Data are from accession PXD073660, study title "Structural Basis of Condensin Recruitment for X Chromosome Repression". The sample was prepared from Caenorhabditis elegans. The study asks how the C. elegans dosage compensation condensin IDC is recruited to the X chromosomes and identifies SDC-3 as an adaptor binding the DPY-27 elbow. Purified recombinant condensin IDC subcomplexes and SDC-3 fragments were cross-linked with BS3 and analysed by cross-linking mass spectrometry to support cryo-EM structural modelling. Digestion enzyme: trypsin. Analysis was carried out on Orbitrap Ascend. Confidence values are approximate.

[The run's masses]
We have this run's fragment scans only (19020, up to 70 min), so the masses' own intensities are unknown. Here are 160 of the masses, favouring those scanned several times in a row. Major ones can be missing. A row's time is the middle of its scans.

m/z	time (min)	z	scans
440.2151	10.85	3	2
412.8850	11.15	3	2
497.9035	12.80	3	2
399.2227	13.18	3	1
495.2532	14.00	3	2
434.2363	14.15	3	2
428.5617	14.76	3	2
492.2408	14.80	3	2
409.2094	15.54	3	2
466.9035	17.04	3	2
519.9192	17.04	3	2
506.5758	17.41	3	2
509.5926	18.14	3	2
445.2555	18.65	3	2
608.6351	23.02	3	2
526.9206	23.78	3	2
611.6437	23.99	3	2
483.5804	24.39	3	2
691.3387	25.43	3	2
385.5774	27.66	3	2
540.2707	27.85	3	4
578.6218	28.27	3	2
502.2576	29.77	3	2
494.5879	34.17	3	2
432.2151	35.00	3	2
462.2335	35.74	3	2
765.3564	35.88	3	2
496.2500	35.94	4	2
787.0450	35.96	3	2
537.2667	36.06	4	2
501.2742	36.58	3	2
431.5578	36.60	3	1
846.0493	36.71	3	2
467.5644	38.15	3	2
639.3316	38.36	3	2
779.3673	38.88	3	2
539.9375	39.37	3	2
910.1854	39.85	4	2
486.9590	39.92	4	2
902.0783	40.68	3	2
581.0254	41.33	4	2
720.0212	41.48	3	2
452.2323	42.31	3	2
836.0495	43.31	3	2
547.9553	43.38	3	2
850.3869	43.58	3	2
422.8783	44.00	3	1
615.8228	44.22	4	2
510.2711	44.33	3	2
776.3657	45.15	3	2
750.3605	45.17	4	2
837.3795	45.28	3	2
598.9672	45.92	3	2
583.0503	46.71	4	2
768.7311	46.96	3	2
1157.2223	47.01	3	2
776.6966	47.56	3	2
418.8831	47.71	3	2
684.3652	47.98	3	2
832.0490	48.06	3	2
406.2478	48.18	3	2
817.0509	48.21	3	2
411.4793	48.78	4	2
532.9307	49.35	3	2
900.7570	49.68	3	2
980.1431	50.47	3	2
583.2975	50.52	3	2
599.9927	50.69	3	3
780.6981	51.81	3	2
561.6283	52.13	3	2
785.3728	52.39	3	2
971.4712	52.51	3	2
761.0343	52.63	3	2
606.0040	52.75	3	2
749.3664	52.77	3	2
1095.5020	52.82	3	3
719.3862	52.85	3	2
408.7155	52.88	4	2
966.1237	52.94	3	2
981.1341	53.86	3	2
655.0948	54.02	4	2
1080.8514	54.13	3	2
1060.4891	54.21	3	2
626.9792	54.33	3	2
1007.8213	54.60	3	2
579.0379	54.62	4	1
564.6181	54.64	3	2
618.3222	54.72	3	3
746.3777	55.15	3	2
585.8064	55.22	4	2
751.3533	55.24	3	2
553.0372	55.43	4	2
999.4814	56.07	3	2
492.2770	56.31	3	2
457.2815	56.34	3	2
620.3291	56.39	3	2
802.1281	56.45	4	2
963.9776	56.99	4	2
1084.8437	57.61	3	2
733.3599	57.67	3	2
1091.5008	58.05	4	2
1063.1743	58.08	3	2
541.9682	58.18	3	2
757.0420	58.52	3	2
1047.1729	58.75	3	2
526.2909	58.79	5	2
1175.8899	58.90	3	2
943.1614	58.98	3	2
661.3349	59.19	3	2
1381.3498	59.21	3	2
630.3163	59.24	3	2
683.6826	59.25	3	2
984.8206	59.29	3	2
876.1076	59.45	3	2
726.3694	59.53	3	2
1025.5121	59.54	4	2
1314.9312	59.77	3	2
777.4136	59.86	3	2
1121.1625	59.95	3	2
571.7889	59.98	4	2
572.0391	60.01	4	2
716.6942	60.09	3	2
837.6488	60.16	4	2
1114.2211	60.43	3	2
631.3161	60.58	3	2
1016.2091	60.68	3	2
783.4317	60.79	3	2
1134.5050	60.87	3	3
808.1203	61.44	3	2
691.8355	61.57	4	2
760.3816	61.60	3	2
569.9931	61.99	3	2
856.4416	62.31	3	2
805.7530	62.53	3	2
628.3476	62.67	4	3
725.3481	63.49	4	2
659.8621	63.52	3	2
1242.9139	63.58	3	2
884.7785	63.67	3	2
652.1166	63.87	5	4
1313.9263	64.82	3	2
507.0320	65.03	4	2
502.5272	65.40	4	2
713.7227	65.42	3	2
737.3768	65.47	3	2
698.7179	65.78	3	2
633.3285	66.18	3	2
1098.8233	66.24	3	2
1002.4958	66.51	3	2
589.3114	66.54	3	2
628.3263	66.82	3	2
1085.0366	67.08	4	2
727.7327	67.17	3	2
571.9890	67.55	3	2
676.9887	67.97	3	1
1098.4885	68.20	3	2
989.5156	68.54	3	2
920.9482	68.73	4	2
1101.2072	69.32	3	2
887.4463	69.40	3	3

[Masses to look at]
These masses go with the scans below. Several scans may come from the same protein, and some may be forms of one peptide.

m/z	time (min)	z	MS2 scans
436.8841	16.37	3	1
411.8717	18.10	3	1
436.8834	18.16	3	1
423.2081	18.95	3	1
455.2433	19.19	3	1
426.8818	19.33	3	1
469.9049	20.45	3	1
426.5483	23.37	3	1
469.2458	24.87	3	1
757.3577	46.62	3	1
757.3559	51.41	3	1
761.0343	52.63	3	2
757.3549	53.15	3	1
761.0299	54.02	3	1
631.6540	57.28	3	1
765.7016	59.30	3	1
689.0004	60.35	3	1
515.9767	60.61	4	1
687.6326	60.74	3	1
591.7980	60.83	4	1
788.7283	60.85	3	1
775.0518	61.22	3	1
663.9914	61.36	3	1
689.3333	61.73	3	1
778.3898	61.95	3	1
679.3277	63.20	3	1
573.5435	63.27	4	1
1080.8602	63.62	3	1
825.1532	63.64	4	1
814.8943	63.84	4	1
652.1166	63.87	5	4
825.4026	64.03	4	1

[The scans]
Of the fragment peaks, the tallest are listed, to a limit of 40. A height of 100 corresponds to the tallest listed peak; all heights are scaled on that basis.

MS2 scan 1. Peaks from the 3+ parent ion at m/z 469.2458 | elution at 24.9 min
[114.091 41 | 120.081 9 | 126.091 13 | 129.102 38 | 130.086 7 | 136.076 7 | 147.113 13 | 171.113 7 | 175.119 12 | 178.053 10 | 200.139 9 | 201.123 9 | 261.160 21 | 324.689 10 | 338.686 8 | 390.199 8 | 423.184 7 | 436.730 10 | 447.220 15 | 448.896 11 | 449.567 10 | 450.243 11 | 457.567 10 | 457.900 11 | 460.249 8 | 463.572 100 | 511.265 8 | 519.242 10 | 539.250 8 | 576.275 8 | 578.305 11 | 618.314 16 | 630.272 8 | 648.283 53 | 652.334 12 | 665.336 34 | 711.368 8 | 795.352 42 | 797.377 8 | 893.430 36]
First choice: (ac)-KDVKPMSQQFR - 0.70 / K(ac)DVKPMSQQFR - 0.15
Source protein: Zinc finger protein sdc-3 (sdc-3, P34706)
Fragment ions under the best match: 120.081 -> immonium F; 171.113 -> b1; 175.119 -> y1; 447.220 -> y7(2+); 450.243 -> y3; 463.572 -> precursor-NH3(3+); 511.265 -> y8(2+); 578.305 -> y4; 618.314 -> y10(2+); 665.336 -> y5; 893.430 -> y7

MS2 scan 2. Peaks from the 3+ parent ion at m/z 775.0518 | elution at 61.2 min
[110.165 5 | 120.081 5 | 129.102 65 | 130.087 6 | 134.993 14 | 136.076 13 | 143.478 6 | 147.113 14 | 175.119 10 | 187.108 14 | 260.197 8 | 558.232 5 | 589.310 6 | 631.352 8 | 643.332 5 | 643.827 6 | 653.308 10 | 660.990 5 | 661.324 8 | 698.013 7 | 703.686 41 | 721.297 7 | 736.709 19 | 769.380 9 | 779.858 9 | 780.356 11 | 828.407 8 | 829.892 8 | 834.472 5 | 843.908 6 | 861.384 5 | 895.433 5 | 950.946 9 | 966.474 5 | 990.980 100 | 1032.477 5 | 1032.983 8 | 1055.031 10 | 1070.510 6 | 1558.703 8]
First choice: DVKPM(diox)SQQFRDFFIEYLK - 0.30
Source protein: Zinc finger protein sdc-3 (sdc-3, P34706), if the peptide is right
Fragment ions: 120.081 -> immonium F; 129.102 -> y1-H2O; 130.087 -> y1-NH3; 136.076 -> immonium Y; 147.113 -> y1; 187.108 -> a2; 260.197 -> y2; 660.990 -> y15(3+); 661.324 -> y15(3+) isotope; 703.686 -> y16(3+); 736.709 -> y17(3+); 769.380 -> precursor-NH3(3+); 829.892 -> b13(2+); 950.946 -> b15(2+); 990.980 -> y15(2+); 1032.477 -> b16(2+); 1032.983 -> b16(2+) isotope; 1055.031 -> y16(2+)

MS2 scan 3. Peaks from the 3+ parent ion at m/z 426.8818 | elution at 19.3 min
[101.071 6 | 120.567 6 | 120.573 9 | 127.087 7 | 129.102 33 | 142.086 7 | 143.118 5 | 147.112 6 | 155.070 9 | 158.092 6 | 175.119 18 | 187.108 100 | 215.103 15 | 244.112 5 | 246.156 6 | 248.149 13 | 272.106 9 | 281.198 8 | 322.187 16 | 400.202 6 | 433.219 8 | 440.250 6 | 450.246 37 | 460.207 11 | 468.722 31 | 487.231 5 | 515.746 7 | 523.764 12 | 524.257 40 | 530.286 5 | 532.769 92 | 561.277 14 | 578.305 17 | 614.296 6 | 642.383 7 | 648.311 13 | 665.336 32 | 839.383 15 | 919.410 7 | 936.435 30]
First choice: no reliable match

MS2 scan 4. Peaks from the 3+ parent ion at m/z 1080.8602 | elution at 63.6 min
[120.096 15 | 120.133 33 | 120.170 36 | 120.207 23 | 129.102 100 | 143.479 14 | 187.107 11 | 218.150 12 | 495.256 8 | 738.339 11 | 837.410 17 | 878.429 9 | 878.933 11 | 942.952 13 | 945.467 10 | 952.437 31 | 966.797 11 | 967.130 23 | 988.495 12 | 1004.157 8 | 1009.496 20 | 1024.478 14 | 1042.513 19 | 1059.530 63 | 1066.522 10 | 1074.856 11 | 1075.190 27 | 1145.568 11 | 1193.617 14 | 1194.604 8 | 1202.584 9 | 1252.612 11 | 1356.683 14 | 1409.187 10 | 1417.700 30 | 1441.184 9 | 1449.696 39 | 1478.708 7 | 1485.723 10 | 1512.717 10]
First choice: DVKPM(ox)SQQFRDFFIEYLKDVNENYAK - 0.90
Source protein: Zinc finger protein sdc-3 (sdc-3, P34706)
Fragment ions: 129.102 -> y1-H2O; 187.107 -> a2; 218.150 -> y2; 495.256 -> y4; 738.339 -> y6; 837.410 -> y7; 878.429 -> b14(2+); 878.933 -> b14(2+) isotope; 942.952 -> b15(2+); 952.437 -> y8; 966.797 -> y23(3+); 967.130 -> y23(3+) isotope; 1009.496 -> y24(3+); 1024.478 -> b16(2+); 1042.513 -> y25(3+); 1059.530 -> precursor-CH4SO(3+); 1074.856 -> precursor-H2O(3+); 1075.190 -> precursor-NH3(3+); 1193.617 -> y10; 1202.584 -> b19(2+); 1356.683 -> y11; 1417.700 -> y23-CH4SO(2+); 1441.184 -> y23-NH3(2+); 1449.696 -> y23(2+); 1485.723 -> y12

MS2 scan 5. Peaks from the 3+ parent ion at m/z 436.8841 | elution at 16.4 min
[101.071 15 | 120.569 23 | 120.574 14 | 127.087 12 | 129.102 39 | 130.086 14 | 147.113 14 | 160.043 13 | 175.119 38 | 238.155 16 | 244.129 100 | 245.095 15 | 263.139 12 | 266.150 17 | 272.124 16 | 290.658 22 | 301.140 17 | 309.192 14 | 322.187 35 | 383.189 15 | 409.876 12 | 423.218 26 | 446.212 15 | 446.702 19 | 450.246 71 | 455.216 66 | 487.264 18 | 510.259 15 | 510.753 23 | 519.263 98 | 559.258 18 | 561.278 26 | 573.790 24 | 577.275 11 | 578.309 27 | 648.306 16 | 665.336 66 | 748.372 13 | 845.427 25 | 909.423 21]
First choice: (cam)-DVKPM(ox)SQQFR - 0.65 / D(cam)VKPM(ox)SQQFR - 0.10
Source protein: Zinc finger protein sdc-3 (sdc-3, P34706), if the peptide is right
Fragment ions under the best match: 101.071 -> immonium Q; 175.119 -> y1; 244.129 -> a2; 245.095 -> internal PM(ox); 272.124 -> b2; 322.187 -> y2; 383.189 -> b3-NH3; 423.218 -> y7-CH4SO(2+); 446.212 -> y7-H2O(2+); 446.702 -> y7-NH3(2+); 450.246 -> y3; 455.216 -> y7(2+); 487.264 -> y8-CH4SO(2+); 510.259 -> y8-H2O(2+); 510.753 -> y8-NH3(2+); 519.263 -> y8(2+); 559.258 -> b9-NH3(2+); 561.278 -> y4-NH3; 578.309 -> y4; 648.306 -> y5-NH3; 665.336 -> y5; 748.372 -> y6-CH4SO; 845.427 -> y7-CH4SO; 909.423 -> y7

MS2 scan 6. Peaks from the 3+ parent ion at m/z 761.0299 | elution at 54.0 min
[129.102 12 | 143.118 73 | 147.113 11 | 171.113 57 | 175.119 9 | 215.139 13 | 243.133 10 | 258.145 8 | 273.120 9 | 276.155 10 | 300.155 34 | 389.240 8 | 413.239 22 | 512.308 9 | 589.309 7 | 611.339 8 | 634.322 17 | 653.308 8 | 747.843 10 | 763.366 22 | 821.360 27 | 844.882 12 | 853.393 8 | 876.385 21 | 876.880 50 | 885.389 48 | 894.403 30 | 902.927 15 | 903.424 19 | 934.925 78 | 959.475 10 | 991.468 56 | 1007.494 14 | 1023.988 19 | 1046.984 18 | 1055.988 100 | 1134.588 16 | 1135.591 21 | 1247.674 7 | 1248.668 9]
First choice: no reliable match

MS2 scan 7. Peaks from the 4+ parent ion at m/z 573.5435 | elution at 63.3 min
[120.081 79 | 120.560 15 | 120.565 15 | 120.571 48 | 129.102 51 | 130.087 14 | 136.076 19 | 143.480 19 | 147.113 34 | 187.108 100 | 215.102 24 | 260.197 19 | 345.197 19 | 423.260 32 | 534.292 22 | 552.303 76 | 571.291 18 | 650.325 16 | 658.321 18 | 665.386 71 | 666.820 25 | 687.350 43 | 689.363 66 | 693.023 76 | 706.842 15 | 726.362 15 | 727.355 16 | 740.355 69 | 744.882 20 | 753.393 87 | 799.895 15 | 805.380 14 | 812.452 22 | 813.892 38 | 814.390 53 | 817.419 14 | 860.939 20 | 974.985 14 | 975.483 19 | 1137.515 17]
Compared with scan 4, this peptide measures about 949.41 Da lighter. Moved by the same mass, divided by the ion's charge: scan 4's y23(2+) to 974.985 (y15(2+) here), y23(3+) to 650.325 (y15(3+) here), y24(3+) to 693.023 (y16(3+) here).
First choice: DVKPMSQQFRDFFIEYLK - 0.99
Source protein: Zinc finger protein sdc-3 (sdc-3, P34706)
Fragment ions: 120.081 -> immonium F; 129.102 -> y1-H2O; 130.087 -> y1-NH3; 136.076 -> immonium Y; 147.113 -> y1; 187.108 -> a2; 215.102 -> b2; 260.197 -> y2; 423.260 -> y3; 534.292 -> y4-H2O; 552.303 -> y4; 571.291 -> b5; 650.325 -> y15(3+); 658.321 -> b6; 665.386 -> y5; 666.820 -> b11(2+); 689.363 -> y10(2+); 693.023 -> y16(3+); 740.355 -> b12(2+); 744.882 -> y11-NH3(2+); 753.393 -> y11(2+); 805.380 -> b13-NH3(2+); 812.452 -> y6; 813.892 -> b13(2+); 814.390 -> b13(2+) isotope; 817.419 -> y12(2+); 860.939 -> y13(2+); 974.985 -> y15(2+); 975.483 -> y15(2+) isotope

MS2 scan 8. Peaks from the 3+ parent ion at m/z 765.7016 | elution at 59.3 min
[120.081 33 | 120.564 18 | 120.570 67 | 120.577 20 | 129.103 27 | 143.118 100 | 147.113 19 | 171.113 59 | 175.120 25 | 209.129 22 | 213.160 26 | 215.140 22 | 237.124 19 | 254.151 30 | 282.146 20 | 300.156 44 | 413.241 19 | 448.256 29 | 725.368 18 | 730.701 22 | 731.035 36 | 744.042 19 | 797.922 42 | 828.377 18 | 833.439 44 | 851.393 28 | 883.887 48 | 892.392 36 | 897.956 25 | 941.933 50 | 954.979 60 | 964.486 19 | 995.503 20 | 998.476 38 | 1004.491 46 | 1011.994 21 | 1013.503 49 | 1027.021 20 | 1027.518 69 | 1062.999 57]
First choice: AVELVQM(ox)DEDK(cam)LMEAMIEK - 0.20 / AVELVQM(ox)DED(cam)KLMEAMIEK - 0.05 / AVELVQM(ox)D(cam)EDKLMEAMIEK - 0.05 / AVELVQM(ox)DE(cam)DKLMEAMIEK - 0.05
Source protein: Zinc finger protein sdc-3 (sdc-3, P34706), if the peptide is right
Fragment ions under the best match: 129.103 -> y1-H2O; 143.118 -> a2; 147.113 -> y1; 171.113 -> b2; 213.160 -> internal LV; 282.146 -> b3-H2O; 300.156 -> b3; 413.241 -> b4; 828.377 -> y13(2+); 851.393 -> y7; 883.887 -> y14-NH3(2+); 892.392 -> y14(2+); 941.933 -> y15(2+); 964.486 -> y8; 998.476 -> y16(2+); 1062.999 -> y17(2+)

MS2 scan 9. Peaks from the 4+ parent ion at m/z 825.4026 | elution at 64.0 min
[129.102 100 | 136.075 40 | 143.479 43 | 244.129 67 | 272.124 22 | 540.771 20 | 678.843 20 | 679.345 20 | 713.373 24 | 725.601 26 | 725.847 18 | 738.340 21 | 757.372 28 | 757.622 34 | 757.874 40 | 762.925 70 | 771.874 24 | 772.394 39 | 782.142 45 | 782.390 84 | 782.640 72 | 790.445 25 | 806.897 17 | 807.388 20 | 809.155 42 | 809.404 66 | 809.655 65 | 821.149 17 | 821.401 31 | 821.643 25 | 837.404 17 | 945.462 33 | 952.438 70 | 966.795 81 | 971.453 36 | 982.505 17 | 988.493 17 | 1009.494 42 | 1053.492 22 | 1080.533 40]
First choice: DVK(cm)PM(ox)SQQFRDFFIEYLKDVNENYAK - 0.30
Source protein: Zinc finger protein sdc-3 (sdc-3, P34706), if the peptide is right
Fragment ions: 129.102 -> y1-H2O; 136.075 -> immonium Y; 540.771 -> y9(2+); 678.843 -> y11(2+); 679.345 -> y11(2+) isotope; 738.340 -> y6; 771.874 -> y24(4+); 809.404 -> precursor-CH4SO(4+); 809.655 -> precursor-CH4SO(4+) isotope; 821.149 -> precursor-NH3(4+); 821.401 -> b19(3+); 837.404 -> y7; 952.438 -> y8; 966.795 -> y23(3+); 1053.492 -> b16(2+); 1080.533 -> y9

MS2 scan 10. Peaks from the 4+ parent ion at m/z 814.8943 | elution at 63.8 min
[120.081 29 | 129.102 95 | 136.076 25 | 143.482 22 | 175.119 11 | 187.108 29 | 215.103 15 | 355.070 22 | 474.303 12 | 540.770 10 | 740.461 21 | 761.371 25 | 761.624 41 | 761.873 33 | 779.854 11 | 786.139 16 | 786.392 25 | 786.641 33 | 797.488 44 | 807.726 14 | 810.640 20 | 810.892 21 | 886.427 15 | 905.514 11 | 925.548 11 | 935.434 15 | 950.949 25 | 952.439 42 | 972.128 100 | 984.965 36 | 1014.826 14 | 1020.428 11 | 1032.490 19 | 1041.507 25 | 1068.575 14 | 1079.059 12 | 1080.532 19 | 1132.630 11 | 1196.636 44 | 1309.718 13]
First choice: DVKPM(diox)SQQFRDFFIEYLKDVNENYAK - 0.25
Source protein: Zinc finger protein sdc-3 (sdc-3, P34706), if the peptide is right
Fragment ions: 120.081 -> immonium F; 129.102 -> y1-H2O; 136.076 -> immonium Y; 187.108 -> a2; 215.103 -> b2; 540.770 -> y9(2+); 761.371 -> y24(4+); 761.624 -> y24(4+) isotope; 761.873 -> y24(4+) 2nd isotope; 786.139 -> y25(4+); 786.392 -> y25(4+) isotope; 786.641 -> y25(4+) 2nd isotope; 810.640 -> precursor-NH3(4+); 810.892 -> precursor-NH3(4+) isotope; 886.427 -> b14(2+); 950.949 -> b15(2+); 952.439 -> y8; 972.128 -> y23(3+); 1014.826 -> y24(3+); 1032.490 -> b16(2+); 1080.532 -> y9

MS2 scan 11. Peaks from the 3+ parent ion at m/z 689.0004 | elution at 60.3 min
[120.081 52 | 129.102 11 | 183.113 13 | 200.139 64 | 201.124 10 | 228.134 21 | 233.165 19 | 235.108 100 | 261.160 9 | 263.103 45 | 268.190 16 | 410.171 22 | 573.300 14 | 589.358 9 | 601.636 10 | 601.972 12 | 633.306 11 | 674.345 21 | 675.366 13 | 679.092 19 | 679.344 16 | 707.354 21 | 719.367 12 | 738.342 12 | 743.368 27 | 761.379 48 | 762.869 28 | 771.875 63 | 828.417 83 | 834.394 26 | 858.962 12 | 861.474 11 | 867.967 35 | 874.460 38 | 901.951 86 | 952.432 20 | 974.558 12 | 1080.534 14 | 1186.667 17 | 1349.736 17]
First choice: DFFIEYLK(cam)DVNENYAK - 0.20 / DFFIE(cam)YLKDVNENYAK - 0.10
Source protein: Zinc finger protein sdc-3 (sdc-3, P34706), if the peptide is right
Fragment ions under the best match: 120.081 -> immonium F; 129.102 -> y1-H2O; 200.139 -> y2-H2O; 201.124 -> y2-NH3; 233.165 -> internal FI-CO; 235.108 -> a2; 261.160 -> internal FI; 263.103 -> b2; 410.171 -> b3; 601.636 -> y14(3+); 601.972 -> y14(3+) isotope; 707.354 -> y11(2+); 738.342 -> y6; 762.869 -> y12-H2O(2+); 771.875 -> y12(2+); 828.417 -> y13(2+); 901.951 -> y14(2+); 952.432 -> y8

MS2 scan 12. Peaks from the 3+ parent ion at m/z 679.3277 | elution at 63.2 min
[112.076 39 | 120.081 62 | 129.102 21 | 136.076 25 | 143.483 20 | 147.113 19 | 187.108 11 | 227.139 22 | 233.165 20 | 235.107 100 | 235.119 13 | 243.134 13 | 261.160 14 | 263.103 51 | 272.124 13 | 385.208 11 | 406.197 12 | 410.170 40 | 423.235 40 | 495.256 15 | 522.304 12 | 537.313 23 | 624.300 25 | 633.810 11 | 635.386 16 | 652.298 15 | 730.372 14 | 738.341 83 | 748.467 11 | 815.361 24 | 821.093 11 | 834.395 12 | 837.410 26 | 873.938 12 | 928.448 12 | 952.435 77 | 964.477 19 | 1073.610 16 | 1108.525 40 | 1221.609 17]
Compared with scan 4, the neutral mass is about 1204.60 Da lighter. The peaks in common include that scan's y4, y6, y7 and y8.
First choice: DFFIEYLK(fo)DVNENYAK - 0.90
Source protein: Zinc finger protein sdc-3 (sdc-3, P34706)
Fragment ions: 120.081 -> immonium F; 129.102 -> y1-H2O; 136.076 -> immonium Y; 147.113 -> y1; 233.165 -> internal FI-CO; 235.107 -> a2; 243.134 -> internal IE; 261.160 -> internal FI; 263.103 -> b2; 272.124 -> internal K(fo)D; 385.208 -> internal LK(fo)D; 406.197 -> internal IEY; 410.170 -> b3; 495.256 -> y4; 624.300 -> y5; 652.298 -> b5; 738.341 -> y6; 815.361 -> b6; 837.410 -> y7; 928.448 -> b7; 952.435 -> y8; 1108.525 -> y9; 1221.609 -> y10

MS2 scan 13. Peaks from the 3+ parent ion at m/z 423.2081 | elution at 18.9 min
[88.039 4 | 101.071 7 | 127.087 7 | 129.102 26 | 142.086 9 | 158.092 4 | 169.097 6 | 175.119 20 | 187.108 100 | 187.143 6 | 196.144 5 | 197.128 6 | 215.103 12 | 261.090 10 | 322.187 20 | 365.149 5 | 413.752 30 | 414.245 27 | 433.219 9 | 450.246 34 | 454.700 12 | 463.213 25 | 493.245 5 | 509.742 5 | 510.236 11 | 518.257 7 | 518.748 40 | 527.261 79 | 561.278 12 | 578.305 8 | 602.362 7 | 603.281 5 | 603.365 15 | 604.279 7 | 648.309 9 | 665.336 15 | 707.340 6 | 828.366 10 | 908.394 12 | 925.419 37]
First choice: DVKPM(diox)SQQFR - 0.90
Source protein: Zinc finger protein sdc-3 (sdc-3, P34706)
Fragment ions: 88.039 -> a1; 101.071 -> immonium Q; 158.092 -> y1-NH3; 175.119 -> y1; 187.108 -> a2; 215.103 -> b2; 261.090 -> internal PM(diox); 322.187 -> y2; 433.219 -> y3-NH3; 450.246 -> y3; 454.700 -> y7-NH3(2+); 463.213 -> y7(2+); 518.257 -> y8-H2O(2+); 518.748 -> y8-NH3(2+); 527.261 -> y8(2+); 561.278 -> y4-NH3; 578.305 -> y4; 603.281 -> b5; 648.309 -> y5-NH3; 665.336 -> y5; 828.366 -> y6; 908.394 -> y7-NH3; 925.419 -> y7

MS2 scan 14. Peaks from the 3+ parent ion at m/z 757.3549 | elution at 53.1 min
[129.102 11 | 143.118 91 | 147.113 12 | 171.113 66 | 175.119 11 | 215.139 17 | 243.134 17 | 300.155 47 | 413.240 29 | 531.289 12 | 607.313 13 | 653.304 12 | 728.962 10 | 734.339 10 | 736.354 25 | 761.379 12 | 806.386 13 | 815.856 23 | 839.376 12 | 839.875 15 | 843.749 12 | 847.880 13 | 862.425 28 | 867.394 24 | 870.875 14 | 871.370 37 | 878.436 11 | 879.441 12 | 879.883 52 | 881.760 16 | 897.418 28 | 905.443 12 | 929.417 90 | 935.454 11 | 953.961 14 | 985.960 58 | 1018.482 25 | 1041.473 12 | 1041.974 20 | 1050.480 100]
First choice: AVELVQM(diox)DEDKLMEAM(ox)IEK - 0.90
Source protein: Zinc finger protein sdc-3 (sdc-3, P34706)
Fragment ions: 129.102 -> y1-H2O; 143.118 -> a2; 147.113 -> y1; 171.113 -> b2; 215.139 -> internal EL-CO; 243.134 -> internal EL; 300.155 -> b3; 413.240 -> b4; 607.313 -> y5; 734.339 -> y12(2+); 736.354 -> y6; 815.856 -> y13(2+); 847.880 -> y14-CH4SO(2+); 867.394 -> y7; 870.875 -> y14-H2O(2+); 871.370 -> y14-NH3(2+); 879.883 -> y14(2+); 897.418 -> y15-CH4SO(2+); 929.417 -> y15(2+); 953.961 -> y16-CH4SO(2+); 985.960 -> y16(2+); 1018.482 -> y17-CH4SO(2+); 1041.473 -> y17-H2O(2+); 1041.974 -> y17-NH3(2+); 1050.480 -> y17(2+)

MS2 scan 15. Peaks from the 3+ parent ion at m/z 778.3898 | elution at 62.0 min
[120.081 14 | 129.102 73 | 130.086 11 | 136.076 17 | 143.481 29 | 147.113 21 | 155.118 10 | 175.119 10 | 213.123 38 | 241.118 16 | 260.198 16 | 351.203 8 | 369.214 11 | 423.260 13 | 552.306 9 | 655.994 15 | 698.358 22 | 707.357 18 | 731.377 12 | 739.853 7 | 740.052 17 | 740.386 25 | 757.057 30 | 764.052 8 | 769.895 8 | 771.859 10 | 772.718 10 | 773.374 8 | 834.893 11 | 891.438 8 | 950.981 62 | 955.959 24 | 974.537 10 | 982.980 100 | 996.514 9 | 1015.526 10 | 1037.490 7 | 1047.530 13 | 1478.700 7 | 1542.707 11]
First choice: (+26)-DVKPM(ox)SQQFRDFFIEYLK - 0.35
Source protein: Zinc finger protein sdc-3 (sdc-3, P34706), if the peptide is right
Fragment ions: 120.081 -> immonium F; 129.102 -> y1-H2O; 130.086 -> y1-NH3; 136.076 -> immonium Y; 147.113 -> y1; 213.123 -> a2; 241.118 -> b2; 260.198 -> y2; 351.203 -> b3-H2O; 369.214 -> b3; 423.260 -> y3; 552.306 -> y4; 698.358 -> y16(3+); 731.377 -> y17(3+); 757.057 -> precursor-CH4SO(3+); 772.718 -> precursor-NH3(3+); 834.893 -> b13(2+); 891.438 -> b14(2+); 950.981 -> y15-CH4SO(2+); 955.959 -> b15(2+); 982.980 -> y15(2+); 1037.490 -> b16(2+)

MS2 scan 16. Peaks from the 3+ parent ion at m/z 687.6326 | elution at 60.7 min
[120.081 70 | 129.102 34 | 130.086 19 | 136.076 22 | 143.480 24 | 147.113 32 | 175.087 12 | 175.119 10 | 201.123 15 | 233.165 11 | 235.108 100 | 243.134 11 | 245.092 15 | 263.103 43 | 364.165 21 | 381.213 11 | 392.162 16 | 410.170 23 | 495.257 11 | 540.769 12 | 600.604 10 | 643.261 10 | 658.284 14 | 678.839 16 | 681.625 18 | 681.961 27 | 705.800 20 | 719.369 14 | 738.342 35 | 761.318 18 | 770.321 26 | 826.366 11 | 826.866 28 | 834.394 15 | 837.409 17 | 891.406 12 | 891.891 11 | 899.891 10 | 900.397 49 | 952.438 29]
Against scan 12, the neutral mass is about 24.91 Da heavier. Shared peaks include that scan's b2, b3, y1, y4, y6, y7 and y8.
First choice: DFFIEYLKDVNENYAK and an iron(III) ion in place of three protons (+52.911 Da), position not fixed by the fragments - 0.90
Source protein: Zinc finger protein sdc-3 (sdc-3, P34706)
Fragment ions: 120.081 -> immonium F; 129.102 -> y1-H2O; 130.086 -> y1-NH3; 136.076 -> immonium Y; 147.113 -> y1; 201.123 -> y2-NH3; 235.108 -> a2; 245.092 -> b2-H2O; 263.103 -> b2; 381.213 -> y3; 392.162 -> b3-H2O; 410.170 -> b3; 495.257 -> y4; 540.769 -> y9(2+); 678.839 -> y11(2+); 681.625 -> precursor-H2O(3+); 681.961 -> precursor-NH3(3+); 738.342 -> y6; 826.366 -> y13(2+); 837.409 -> y7; 899.891 -> y14(2+); 952.438 -> y8

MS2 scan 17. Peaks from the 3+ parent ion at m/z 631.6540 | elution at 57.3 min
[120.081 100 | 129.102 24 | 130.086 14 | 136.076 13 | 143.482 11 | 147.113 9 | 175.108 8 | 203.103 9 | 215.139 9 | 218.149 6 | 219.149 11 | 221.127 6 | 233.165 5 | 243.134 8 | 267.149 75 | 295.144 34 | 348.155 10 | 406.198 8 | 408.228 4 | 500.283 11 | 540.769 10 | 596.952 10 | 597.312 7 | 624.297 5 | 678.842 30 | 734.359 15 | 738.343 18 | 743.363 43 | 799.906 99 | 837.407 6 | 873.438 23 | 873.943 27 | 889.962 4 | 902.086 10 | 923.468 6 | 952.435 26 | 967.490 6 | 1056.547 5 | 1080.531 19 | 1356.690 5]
Relative to scan 12, the neutral mass is about 143.02 Da lighter. Recurring here: scan 12's y1, y5, y6, y7 and y8.
First choice: FFIEYLKDVNENYAK - 0.99
Source protein: Zinc finger protein sdc-3 (sdc-3, P34706)
Fragment ions: 120.081 -> immonium F; 129.102 -> y1-H2O; 130.086 -> y1-NH3; 136.076 -> immonium Y; 147.113 -> y1; 215.139 -> internal IE-CO; 218.149 -> y2; 243.134 -> internal IE; 267.149 -> a2; 295.144 -> b2; 406.198 -> internal IEY; 408.228 -> b3; 540.769 -> y9(2+); 597.312 -> y10(2+); 624.297 -> y5; 678.842 -> y11(2+); 734.359 -> y12-H2O(2+); 738.343 -> y6; 743.363 -> y12(2+); 799.906 -> y13(2+); 837.407 -> y7; 873.438 -> y14(2+); 873.943 -> y14(2+) isotope; 952.435 -> y8; 1056.547 -> b8; 1080.531 -> y9; 1356.690 -> y11

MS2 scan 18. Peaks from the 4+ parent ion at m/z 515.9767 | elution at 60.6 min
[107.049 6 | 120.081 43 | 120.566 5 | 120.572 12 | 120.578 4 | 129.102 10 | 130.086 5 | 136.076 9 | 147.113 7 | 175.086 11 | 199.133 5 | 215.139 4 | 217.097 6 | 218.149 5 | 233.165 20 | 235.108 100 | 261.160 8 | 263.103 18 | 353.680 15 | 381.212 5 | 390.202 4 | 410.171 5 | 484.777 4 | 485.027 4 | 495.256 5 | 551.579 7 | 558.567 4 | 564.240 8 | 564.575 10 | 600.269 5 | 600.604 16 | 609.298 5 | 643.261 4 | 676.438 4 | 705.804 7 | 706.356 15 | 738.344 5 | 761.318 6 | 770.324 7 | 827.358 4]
First choice: DFFIEYLKDVNENYAK plus an iron(III) ion in place of three protons (+52.911 Da), site not determined - 0.40
Source protein: Zinc finger protein sdc-3 (sdc-3, P34706), if the peptide is right
Fragment ions: 120.081 -> immonium F; 129.102 -> y1-H2O; 130.086 -> y1-NH3; 136.076 -> immonium Y; 147.113 -> y1; 218.149 -> y2; 233.165 -> internal FI-CO; 235.108 -> a2; 261.160 -> internal FI; 263.103 -> b2; 381.212 -> y3; 410.171 -> b3; 495.256 -> y4; 600.269 -> y14(3+); 738.344 -> y6

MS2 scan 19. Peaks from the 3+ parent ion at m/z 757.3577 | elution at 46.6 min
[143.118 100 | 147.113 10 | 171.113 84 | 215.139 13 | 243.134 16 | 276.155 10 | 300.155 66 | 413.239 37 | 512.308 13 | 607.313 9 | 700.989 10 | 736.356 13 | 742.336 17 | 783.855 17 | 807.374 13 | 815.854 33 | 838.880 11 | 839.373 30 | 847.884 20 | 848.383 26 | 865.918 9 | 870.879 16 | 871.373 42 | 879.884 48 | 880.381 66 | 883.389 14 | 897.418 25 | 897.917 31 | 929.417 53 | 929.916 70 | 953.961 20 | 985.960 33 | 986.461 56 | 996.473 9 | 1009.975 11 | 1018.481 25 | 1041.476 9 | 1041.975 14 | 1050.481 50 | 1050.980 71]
First choice: AVELVQM(ox)DEDKLM(diox)EAMIEK - 0.40 / AVELVQM(ox)DEDKLMEAM(diox)IEK - 0.40 / AVELVQMDEDKLM(diox)EAM(ox)IEK - 0.05
Source protein: Zinc finger protein sdc-3 (sdc-3, P34706)
Fragment ions under the best match: 143.118 -> a2; 147.113 -> y1; 171.113 -> b2; 215.139 -> internal EL-CO; 243.134 -> internal EL; 276.155 -> y2; 300.155 -> b3; 413.239 -> b4; 512.308 -> b5; 742.336 -> y12(2+); 783.855 -> y13-CH4SO(2+); 815.854 -> y13(2+); 847.884 -> y14-CH4SO(2+); 848.383 -> y14-CH4SO(2+) isotope; 870.879 -> y14-H2O(2+); 871.373 -> y14-NH3(2+); 879.884 -> y14(2+); 880.381 -> y14(2+) isotope; 883.389 -> y7; 897.418 -> y15-CH4SO(2+); 897.917 -> y15-CH4SO(2+) isotope; 929.417 -> y15(2+); 929.916 -> y15(2+) isotope; 953.961 -> y16-CH4SO(2+); 985.960 -> y16(2+); 986.461 -> y16(2+) isotope; 996.473 -> y8; 1018.481 -> y17-CH4SO(2+); 1041.476 -> y17-H2O(2+); 1041.975 -> y17-NH3(2+); 1050.481 -> y17(2+); 1050.980 -> y17(2+) isotope

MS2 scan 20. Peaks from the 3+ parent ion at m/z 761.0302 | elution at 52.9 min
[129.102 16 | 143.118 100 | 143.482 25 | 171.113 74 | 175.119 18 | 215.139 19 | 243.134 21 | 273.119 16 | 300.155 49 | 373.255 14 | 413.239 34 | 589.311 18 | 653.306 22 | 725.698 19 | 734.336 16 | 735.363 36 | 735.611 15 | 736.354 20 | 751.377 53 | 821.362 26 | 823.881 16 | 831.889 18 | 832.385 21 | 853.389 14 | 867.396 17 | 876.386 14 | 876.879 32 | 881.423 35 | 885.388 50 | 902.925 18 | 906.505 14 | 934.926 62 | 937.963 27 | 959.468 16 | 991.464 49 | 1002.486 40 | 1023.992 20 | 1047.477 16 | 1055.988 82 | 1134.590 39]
First choice: none found

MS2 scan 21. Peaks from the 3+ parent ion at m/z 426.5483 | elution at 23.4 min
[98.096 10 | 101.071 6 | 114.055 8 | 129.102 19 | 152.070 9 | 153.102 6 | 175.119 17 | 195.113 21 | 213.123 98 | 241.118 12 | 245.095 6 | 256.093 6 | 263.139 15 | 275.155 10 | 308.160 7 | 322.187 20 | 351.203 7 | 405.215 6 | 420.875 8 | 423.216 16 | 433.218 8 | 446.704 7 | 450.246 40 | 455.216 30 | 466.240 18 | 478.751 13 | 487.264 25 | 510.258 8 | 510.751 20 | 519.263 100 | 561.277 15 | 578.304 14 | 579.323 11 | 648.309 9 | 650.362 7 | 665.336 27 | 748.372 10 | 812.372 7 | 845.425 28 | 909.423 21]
Against scan 13, the neutral mass is about 10.02 Da heavier. Shared peaks include scan 13's y1, y2, y3, y4 and y5.
First choice: (+26)-DVKPM(ox)SQQFR - 0.90
Source protein: Zinc finger protein sdc-3 (sdc-3, P34706)
Fragment ions: 101.071 -> immonium Q; 114.055 -> a1; 175.119 -> y1; 213.123 -> a2; 241.118 -> b2; 245.095 -> internal PM(ox); 322.187 -> y2; 351.203 -> b3-H2O; 405.215 -> precursor-CH4SO(3+); 420.875 -> precursor-NH3(3+); 423.216 -> y7-CH4SO(2+); 433.218 -> y3-NH3; 446.704 -> y7-NH3(2+); 450.246 -> y3; 455.216 -> y7(2+); 487.264 -> y8-CH4SO(2+); 510.258 -> y8-H2O(2+); 510.751 -> y8-NH3(2+); 519.263 -> y8(2+); 561.277 -> y4-NH3; 578.304 -> y4; 648.309 -> y5-NH3; 665.336 -> y5; 748.372 -> y6-CH4SO; 812.372 -> y6; 845.425 -> y7-CH4SO; 909.423 -> y7

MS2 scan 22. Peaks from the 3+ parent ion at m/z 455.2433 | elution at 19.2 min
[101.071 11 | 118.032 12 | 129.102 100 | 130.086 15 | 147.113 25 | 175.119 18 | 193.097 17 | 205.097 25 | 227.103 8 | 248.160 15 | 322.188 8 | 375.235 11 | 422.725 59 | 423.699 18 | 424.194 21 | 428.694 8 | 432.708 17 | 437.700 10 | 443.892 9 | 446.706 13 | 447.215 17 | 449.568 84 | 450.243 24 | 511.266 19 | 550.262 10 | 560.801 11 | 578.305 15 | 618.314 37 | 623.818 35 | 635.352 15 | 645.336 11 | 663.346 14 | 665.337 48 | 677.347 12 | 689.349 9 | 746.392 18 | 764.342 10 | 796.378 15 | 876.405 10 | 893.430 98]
Relative to scan 13, the neutral mass is about 96.11 Da heavier. Recurring here: that scan's y1, y2, y3, y4 and y5. Moved by the same mass, divided by the ion's charge: that scan's y7(2+) to 511.266 (y8(2+) here).
First choice: KDVKPMSQQFR - 0.99
Source protein: Zinc finger protein sdc-3 (sdc-3, P34706)
Fragment ions: 101.071 -> immonium Q; 175.119 -> y1; 227.103 -> b2-NH3; 322.188 -> y2; 447.215 -> y7(2+); 449.568 -> precursor-NH3(3+); 450.243 -> y3; 511.266 -> y8(2+); 560.801 -> y9(2+); 578.305 -> y4; 618.314 -> y10(2+); 665.337 -> y5; 796.378 -> y6; 876.405 -> y7-NH3; 893.430 -> y7

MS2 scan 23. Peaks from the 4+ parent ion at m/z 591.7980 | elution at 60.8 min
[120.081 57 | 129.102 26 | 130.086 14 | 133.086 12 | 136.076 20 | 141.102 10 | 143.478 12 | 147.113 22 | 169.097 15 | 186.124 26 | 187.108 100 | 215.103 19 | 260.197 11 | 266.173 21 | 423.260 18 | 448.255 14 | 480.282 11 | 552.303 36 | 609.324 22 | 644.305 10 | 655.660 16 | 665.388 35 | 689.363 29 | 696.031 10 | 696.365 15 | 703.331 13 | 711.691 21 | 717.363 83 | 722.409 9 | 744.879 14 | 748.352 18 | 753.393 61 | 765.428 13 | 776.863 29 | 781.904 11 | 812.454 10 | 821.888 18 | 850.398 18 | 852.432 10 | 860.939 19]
Relative to scan 7, the neutral mass is about 73.02 Da heavier. Recurring here: that scan's y2, y3, y4, y5, y6, y10(2+), y11(2+) and y13(2+). Shifted by that mass, divided by the ion's charge: scan 7's b5 to 644.305, b11(2+) to 703.331, b12(2+) to 776.863, b13(2+) to 850.398, y16(3+) to 717.363.
First choice: DVK(cam)PM(ox)SQQFRDFFIEYLK - 0.70 / (cam)-DVKPM(ox)SQQFRDFFIEYLK - 0.10
Source protein: Zinc finger protein sdc-3 (sdc-3, P34706)
Fragment ions under the best match: 120.081 -> immonium F; 129.102 -> y1-H2O; 130.086 -> y1-NH3; 136.076 -> immonium Y; 147.113 -> y1; 187.108 -> a2; 215.103 -> b2; 260.197 -> y2; 423.260 -> y3; 552.303 -> y4; 644.305 -> b5; 655.660 -> y15(3+); 665.388 -> y5; 689.363 -> y10(2+); 703.331 -> b11(2+); 717.363 -> y16(3+); 744.879 -> y11-NH3(2+); 753.393 -> y11(2+); 776.863 -> b12(2+); 812.454 -> y6; 850.398 -> b13(2+); 852.432 -> y13-NH3(2+); 860.939 -> y13(2+)

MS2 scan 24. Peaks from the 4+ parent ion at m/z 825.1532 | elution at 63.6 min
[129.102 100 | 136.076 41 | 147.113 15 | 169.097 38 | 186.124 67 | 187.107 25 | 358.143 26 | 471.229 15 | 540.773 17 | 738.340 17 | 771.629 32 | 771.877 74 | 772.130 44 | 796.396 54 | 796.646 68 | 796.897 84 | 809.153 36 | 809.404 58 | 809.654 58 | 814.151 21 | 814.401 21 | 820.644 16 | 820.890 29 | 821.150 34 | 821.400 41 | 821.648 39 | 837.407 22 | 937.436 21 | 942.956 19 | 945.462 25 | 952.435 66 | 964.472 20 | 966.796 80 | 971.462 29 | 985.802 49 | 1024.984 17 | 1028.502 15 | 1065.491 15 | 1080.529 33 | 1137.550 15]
First choice: DVKPM(ox)SQQFRDFFIE(cam)YLKDVNENYAK - 0.20 / DVKPM(ox)SQQFRDFFIEYLK(cam)DVNENYAK - 0.05 / DVK(cam)PM(ox)SQQFRDFFIEYLKDVNENYAK - 0.05
Source protein: Zinc finger protein sdc-3 (sdc-3, P34706), if the peptide is right
Fragment ions under the best match: 129.102 -> y1-H2O; 136.076 -> immonium Y; 147.113 -> y1; 187.107 -> a2; 540.773 -> y9(2+); 738.340 -> y6; 771.629 -> y24(4+); 771.877 -> y12(2+); 796.396 -> y25(4+); 796.646 -> y25(4+) isotope; 796.897 -> y25(4+) 2nd isotope; 809.153 -> precursor-CH4SO(4+); 809.404 -> precursor-CH4SO(4+) isotope; 809.654 -> precursor-CH4SO(4+) 2nd isotope; 820.644 -> precursor-H2O(4+); 820.890 -> precursor-NH3(4+); 837.407 -> y7; 952.435 -> y8; 971.462 -> b15(2+); 985.802 -> y23(3+); 1028.502 -> y24(3+); 1080.529 -> y9

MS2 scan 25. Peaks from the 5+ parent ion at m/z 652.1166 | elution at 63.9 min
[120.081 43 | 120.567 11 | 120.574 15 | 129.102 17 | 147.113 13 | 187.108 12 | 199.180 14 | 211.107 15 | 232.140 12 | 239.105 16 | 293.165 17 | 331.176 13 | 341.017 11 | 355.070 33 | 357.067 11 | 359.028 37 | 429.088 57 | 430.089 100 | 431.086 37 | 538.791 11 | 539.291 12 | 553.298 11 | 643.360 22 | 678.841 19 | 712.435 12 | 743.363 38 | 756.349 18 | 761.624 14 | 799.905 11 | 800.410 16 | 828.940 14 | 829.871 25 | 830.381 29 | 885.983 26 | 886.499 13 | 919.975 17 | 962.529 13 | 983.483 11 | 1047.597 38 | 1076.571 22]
First choice: DVKPM(diox)SQQFRDFFIEYLKDVNENYAK - 0.35
Source protein: Zinc finger protein sdc-3 (sdc-3, P34706), if the peptide is right
Fragment ions: 120.081 -> immonium F; 129.102 -> y1-H2O; 147.113 -> y1; 187.108 -> a2; 678.841 -> y11(2+); 743.363 -> y12(2+); 756.349 -> b12(2+); 799.905 -> y13(2+); 800.410 -> y13(2+) isotope

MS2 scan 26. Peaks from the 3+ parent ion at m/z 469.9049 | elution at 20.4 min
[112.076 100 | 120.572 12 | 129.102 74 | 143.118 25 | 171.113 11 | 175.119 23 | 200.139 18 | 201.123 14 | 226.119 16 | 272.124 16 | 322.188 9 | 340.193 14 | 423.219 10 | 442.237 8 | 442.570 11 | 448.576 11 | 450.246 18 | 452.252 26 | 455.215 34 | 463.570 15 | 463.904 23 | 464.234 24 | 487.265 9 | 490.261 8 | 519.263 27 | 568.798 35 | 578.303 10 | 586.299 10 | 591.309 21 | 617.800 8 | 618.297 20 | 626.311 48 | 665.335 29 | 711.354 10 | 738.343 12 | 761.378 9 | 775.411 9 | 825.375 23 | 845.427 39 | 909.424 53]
Relative to scan 22, the neutral mass is about 43.98 Da heavier. Recurring here: scan 22's y1, y2, y3, y4 and y5.
First choice: K(fo)DVKPM(ox)SQQFR - 0.75 / (fo)-KDVKPM(ox)SQQFR - 0.15
Source protein: Zinc finger protein sdc-3 (sdc-3, P34706)
Fragment ions under the best match: 129.102 -> a1; 175.119 -> y1; 272.124 -> b2; 322.188 -> y2; 423.219 -> y7-CH4SO(2+); 448.576 -> precursor-CH4SO(3+); 450.246 -> y3; 455.215 -> y7(2+); 463.904 -> precursor-H2O(3+); 464.234 -> precursor-NH3(3+); 487.265 -> y8-CH4SO(2+); 519.263 -> y8(2+); 568.798 -> y9(2+); 578.303 -> y4; 617.800 -> y10-NH3(2+); 626.311 -> y10(2+); 665.335 -> y5; 845.427 -> y7-CH4SO; 909.424 -> y7

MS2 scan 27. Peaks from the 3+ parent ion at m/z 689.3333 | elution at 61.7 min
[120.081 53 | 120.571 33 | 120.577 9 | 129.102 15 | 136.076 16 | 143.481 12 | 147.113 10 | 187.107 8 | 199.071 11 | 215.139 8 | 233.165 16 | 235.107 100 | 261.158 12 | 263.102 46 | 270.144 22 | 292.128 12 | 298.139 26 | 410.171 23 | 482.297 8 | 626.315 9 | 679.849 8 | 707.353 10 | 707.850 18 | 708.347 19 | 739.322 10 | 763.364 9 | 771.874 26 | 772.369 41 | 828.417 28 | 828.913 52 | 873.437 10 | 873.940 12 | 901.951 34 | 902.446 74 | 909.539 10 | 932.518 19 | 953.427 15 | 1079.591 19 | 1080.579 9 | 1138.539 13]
First choice: DFFIEYLK(cm)DVNENYAK - 0.35
Source protein: Zinc finger protein sdc-3 (sdc-3, P34706), if the peptide is right
Fragment ions: 120.081 -> immonium F; 129.102 -> y1-H2O; 136.076 -> immonium Y; 147.113 -> y1; 233.165 -> internal FI-CO; 235.107 -> a2; 261.158 -> internal FI; 263.102 -> b2; 410.171 -> b3; 626.315 -> y10(2+); 707.850 -> y11(2+); 708.347 -> y11(2+) isotope; 763.364 -> y12-H2O(2+); 772.369 -> y12(2+); 828.913 -> y13(2+); 902.446 -> y14(2+); 1138.539 -> y9

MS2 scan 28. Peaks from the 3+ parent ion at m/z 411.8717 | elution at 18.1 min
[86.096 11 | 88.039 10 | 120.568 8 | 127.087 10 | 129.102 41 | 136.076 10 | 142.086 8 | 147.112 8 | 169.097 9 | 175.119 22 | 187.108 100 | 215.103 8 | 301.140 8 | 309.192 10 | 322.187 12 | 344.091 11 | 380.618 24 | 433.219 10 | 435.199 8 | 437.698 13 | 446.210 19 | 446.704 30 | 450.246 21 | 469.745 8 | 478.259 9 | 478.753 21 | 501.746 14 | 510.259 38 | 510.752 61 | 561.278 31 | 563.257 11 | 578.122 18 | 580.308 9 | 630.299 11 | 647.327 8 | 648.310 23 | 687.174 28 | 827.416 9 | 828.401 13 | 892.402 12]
Against scan 21, this peptide measures about 44.03 Da lighter. The peaks in common include scan 21's y1, y2 and y3.
First choice: DVKPM(ox)S(-h2o)QQFR - 0.90
Source protein: Zinc finger protein sdc-3 (sdc-3, P34706)
Fragment ions: 88.039 -> a1; 175.119 -> y1; 187.108 -> a2; 215.103 -> b2; 322.187 -> y2; 433.219 -> y3-NH3; 437.698 -> y7-NH3(2+); 446.210 -> y7(2+); 450.246 -> y3; 478.259 -> y8-CH4SO(2+); 501.746 -> y8-NH3(2+); 510.259 -> y8(2+); 561.278 -> y4-NH3; 630.299 -> y5-NH3; 647.327 -> y5; 827.416 -> y7-CH4SO

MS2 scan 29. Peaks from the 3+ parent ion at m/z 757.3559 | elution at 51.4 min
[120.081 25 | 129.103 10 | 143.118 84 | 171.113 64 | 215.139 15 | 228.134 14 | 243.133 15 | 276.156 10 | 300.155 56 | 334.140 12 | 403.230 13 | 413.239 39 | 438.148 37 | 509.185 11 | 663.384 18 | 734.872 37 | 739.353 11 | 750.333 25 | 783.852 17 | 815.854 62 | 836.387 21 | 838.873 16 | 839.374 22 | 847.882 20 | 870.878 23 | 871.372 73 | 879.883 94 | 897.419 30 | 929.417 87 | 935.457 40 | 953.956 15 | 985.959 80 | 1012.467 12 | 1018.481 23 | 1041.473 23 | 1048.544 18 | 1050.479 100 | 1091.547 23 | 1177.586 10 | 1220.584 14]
First choice: AVELVQMDEDKLM(diox)EAM(ox)IEK - 0.40
Source protein: Zinc finger protein sdc-3 (sdc-3, P34706), if the peptide is right
Fragment ions: 129.103 -> y1-H2O; 143.118 -> a2; 171.113 -> b2; 215.139 -> internal EL-CO; 228.134 -> internal VQ; 243.133 -> internal EL; 276.156 -> y2; 300.155 -> b3; 413.239 -> b4; 750.333 -> y12(2+); 783.852 -> y13-CH4SO(2+); 815.854 -> y13(2+); 847.882 -> y14-CH4SO(2+); 870.878 -> y14-H2O(2+); 871.372 -> y14-NH3(2+); 879.883 -> y14(2+); 897.419 -> y15-CH4SO(2+); 929.417 -> y15(2+); 953.956 -> y16-CH4SO(2+); 985.959 -> y16(2+); 1012.467 -> y8; 1018.481 -> y17-CH4SO(2+); 1041.473 -> y17-H2O(2+); 1050.479 -> y17(2+)

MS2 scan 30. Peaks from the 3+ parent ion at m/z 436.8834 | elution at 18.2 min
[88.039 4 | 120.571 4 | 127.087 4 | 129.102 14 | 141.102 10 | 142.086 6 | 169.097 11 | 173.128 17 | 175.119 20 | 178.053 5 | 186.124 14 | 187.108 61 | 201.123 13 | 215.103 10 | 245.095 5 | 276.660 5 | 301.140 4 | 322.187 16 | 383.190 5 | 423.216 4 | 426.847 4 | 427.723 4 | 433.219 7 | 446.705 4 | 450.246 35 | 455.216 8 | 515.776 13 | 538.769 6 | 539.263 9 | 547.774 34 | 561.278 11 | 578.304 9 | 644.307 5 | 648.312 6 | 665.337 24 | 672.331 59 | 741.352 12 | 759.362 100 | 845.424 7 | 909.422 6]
Relative to scan 21, the neutral mass is about 31.01 Da heavier. Shared peaks include scan 21's y1, y2, y3, y4, y5, y7 and y7(2+).
First choice: DVK(cam)PM(ox)SQQFR - 0.85
Source protein: Zinc finger protein sdc-3 (sdc-3, P34706)
Fragment ions: 88.039 -> a1; 175.119 -> y1; 187.108 -> a2; 215.103 -> b2; 245.095 -> internal PM(ox); 322.187 -> y2; 383.190 -> b3-NH3; 423.216 -> y7-CH4SO(2+); 433.219 -> y3-NH3; 446.705 -> y7-NH3(2+); 450.246 -> y3; 455.216 -> y7(2+); 515.776 -> y8-CH4SO(2+); 538.769 -> y8-H2O(2+); 539.263 -> y8-NH3(2+); 547.774 -> y8(2+); 561.278 -> y4-NH3; 578.304 -> y4; 644.307 -> b5; 648.312 -> y5-NH3; 665.337 -> y5; 845.424 -> y7-CH4SO; 909.422 -> y7

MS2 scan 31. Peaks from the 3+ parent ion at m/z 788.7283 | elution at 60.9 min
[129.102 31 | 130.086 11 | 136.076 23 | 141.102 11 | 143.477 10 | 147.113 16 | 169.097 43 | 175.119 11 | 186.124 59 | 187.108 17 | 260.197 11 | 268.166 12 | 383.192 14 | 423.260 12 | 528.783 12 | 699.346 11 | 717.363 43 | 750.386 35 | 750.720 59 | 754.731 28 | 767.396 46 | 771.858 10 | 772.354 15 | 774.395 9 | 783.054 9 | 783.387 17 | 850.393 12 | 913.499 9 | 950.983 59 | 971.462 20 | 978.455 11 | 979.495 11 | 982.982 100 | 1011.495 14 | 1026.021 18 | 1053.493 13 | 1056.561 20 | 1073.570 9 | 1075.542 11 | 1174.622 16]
First choice: DVK(cam)PM(ox)SQQFRDFFIEYLK - 0.30
Source protein: Zinc finger protein sdc-3 (sdc-3, P34706), if the peptide is right
Fragment ions: 129.102 -> y1-H2O; 130.086 -> y1-NH3; 136.076 -> immonium Y; 147.113 -> y1; 187.108 -> a2; 260.197 -> y2; 383.192 -> b3-NH3; 423.260 -> y3; 717.363 -> y16(3+); 750.386 -> y17(3+); 750.720 -> y17(3+) isotope; 767.396 -> precursor-CH4SO(3+); 783.054 -> precursor-NH3(3+); 783.387 -> precursor-NH3(3+) isotope; 850.393 -> b13(2+); 950.983 -> y15-CH4SO(2+); 971.462 -> b15(2+); 982.982 -> y15(2+); 1075.542 -> y16(2+)

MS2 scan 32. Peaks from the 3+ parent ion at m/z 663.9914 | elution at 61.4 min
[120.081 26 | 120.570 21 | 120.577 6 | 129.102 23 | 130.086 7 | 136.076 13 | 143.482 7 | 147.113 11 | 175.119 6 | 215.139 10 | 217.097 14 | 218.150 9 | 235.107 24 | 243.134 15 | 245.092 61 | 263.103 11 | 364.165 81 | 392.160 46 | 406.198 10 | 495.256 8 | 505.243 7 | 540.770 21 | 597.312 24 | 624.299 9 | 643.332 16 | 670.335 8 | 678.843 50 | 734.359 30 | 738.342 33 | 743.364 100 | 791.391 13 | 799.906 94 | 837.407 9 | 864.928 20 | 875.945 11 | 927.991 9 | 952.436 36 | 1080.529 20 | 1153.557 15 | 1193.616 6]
Relative to scan 12, this peptide measures about 46.01 Da lighter. Shared peaks include that scan's y1, y4, y5, y6, y7 and y8.
First choice: D(-h2o)FFIEYLKDVNENYAK - 0.85
Source protein: Zinc finger protein sdc-3 (sdc-3, P34706)
Fragment ions: 120.081 -> immonium F; 129.102 -> y1-H2O; 130.086 -> y1-NH3; 136.076 -> immonium Y; 147.113 -> y1; 215.139 -> internal IE-CO; 217.097 -> a2; 218.150 -> y2; 235.107 -> internal YA; 243.134 -> internal IE; 245.092 -> b2; 364.165 -> a3; 392.160 -> b3; 406.198 -> internal IEY; 495.256 -> y4; 505.243 -> b4; 540.770 -> y9(2+); 597.312 -> y10(2+); 624.299 -> y5; 670.335 -> y11-NH3(2+); 678.843 -> y11(2+); 734.359 -> y12-H2O(2+); 738.342 -> y6; 743.364 -> y12(2+); 791.391 -> y13-NH3(2+); 799.906 -> y13(2+); 837.407 -> y7; 864.928 -> y14-NH3(2+); 952.436 -> y8; 1080.529 -> y9; 1153.557 -> b9; 1193.616 -> y10

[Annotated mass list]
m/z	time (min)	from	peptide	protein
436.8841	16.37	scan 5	(cam)-DVKPM(ox)SQQFR (uncertain)	sdc-3, if the peptide is right
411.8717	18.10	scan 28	DVKPM(ox)S(-h2o)QQFR	sdc-3
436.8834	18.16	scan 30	DVK(cam)PM(ox)SQQFR	sdc-3
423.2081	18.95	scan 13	DVKPM(diox)SQQFR	sdc-3
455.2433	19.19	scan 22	KDVKPMSQQFR	sdc-3
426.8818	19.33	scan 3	unlabelled	-
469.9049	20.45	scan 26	K(fo)DVKPM(ox)SQQFR (site uncertain)	sdc-3
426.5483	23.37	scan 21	(+26)-DVKPM(ox)SQQFR	sdc-3
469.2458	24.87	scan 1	(ac)-KDVKPMSQQFR (site uncertain)	sdc-3
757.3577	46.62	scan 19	AVELVQM(ox)DEDKLM(diox)EAMIEK (site uncertain)	sdc-3
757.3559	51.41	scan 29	AVELVQMDEDKLM(diox)EAM(ox)IEK (only a guess)	sdc-3, if the peptide is right
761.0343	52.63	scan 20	unlabelled	-
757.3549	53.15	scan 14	AVELVQM(diox)DEDKLMEAM(ox)IEK	sdc-3
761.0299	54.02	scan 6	unlabelled	-
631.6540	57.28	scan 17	FFIEYLKDVNENYAK	sdc-3
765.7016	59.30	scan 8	AVELVQM(ox)DEDK(cam)LMEAMIEK (only a guess)	sdc-3, if the peptide is right
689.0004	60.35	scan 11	DFFIEYLK(cam)DVNENYAK (only a guess)	sdc-3, if the peptide is right
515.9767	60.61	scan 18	DFFIEYLKDVNENYAK with an iron(III) ion in place of three protons (+52.911 Da) (unlocalised) (only a guess)	sdc-3, if the peptide is right
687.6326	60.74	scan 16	DFFIEYLKDVNENYAK with an iron(III) ion in place of three protons (+52.911 Da); the site is not settled	sdc-3
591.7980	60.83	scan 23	DVK(cam)PM(ox)SQQFRDFFIEYLK (site uncertain)	sdc-3
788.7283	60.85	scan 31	DVK(cam)PM(ox)SQQFRDFFIEYLK (only a guess)	sdc-3, if the peptide is right
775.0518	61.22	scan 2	DVKPM(diox)SQQFRDFFIEYLK (only a guess)	sdc-3, if the peptide is right
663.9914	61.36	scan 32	D(-h2o)FFIEYLKDVNENYAK	sdc-3
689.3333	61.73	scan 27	DFFIEYLK(cm)DVNENYAK (only a guess)	sdc-3, if the peptide is right
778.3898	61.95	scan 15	(+26)-DVKPM(ox)SQQFRDFFIEYLK (only a guess)	sdc-3, if the peptide is right
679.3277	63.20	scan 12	DFFIEYLK(fo)DVNENYAK	sdc-3
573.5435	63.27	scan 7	DVKPMSQQFRDFFIEYLK	sdc-3
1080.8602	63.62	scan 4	DVKPM(ox)SQQFRDFFIEYLKDVNENYAK	sdc-3
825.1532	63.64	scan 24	DVKPM(ox)SQQFRDFFIE(cam)YLKDVNENYAK (only a guess)	sdc-3, if the peptide is right
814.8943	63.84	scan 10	DVKPM(diox)SQQFRDFFIEYLKDVNENYAK (only a guess)	sdc-3, if the peptide is right
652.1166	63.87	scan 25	DVKPM(diox)SQQFRDFFIEYLKDVNENYAK (only a guess)	sdc-3, if the peptide is right
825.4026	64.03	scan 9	DVK(cm)PM(ox)SQQFRDFFIEYLKDVNENYAK (only a guess)	sdc-3, if the peptide is right

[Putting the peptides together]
- Scans 1, 4, 7, 12, 13, 14, 16, 17, 19, 21, 22, 23, 26, 28, 30 and 32: 7 peptides of Zinc finger protein sdc-3 (sdc-3, P34706). These scans cover residues 2008-2053 of its 2150 residues. Scans 2, 5, 8, 9, 10, 11, 15, 18, 24, 25, 27, 29 and 31 may belong here too.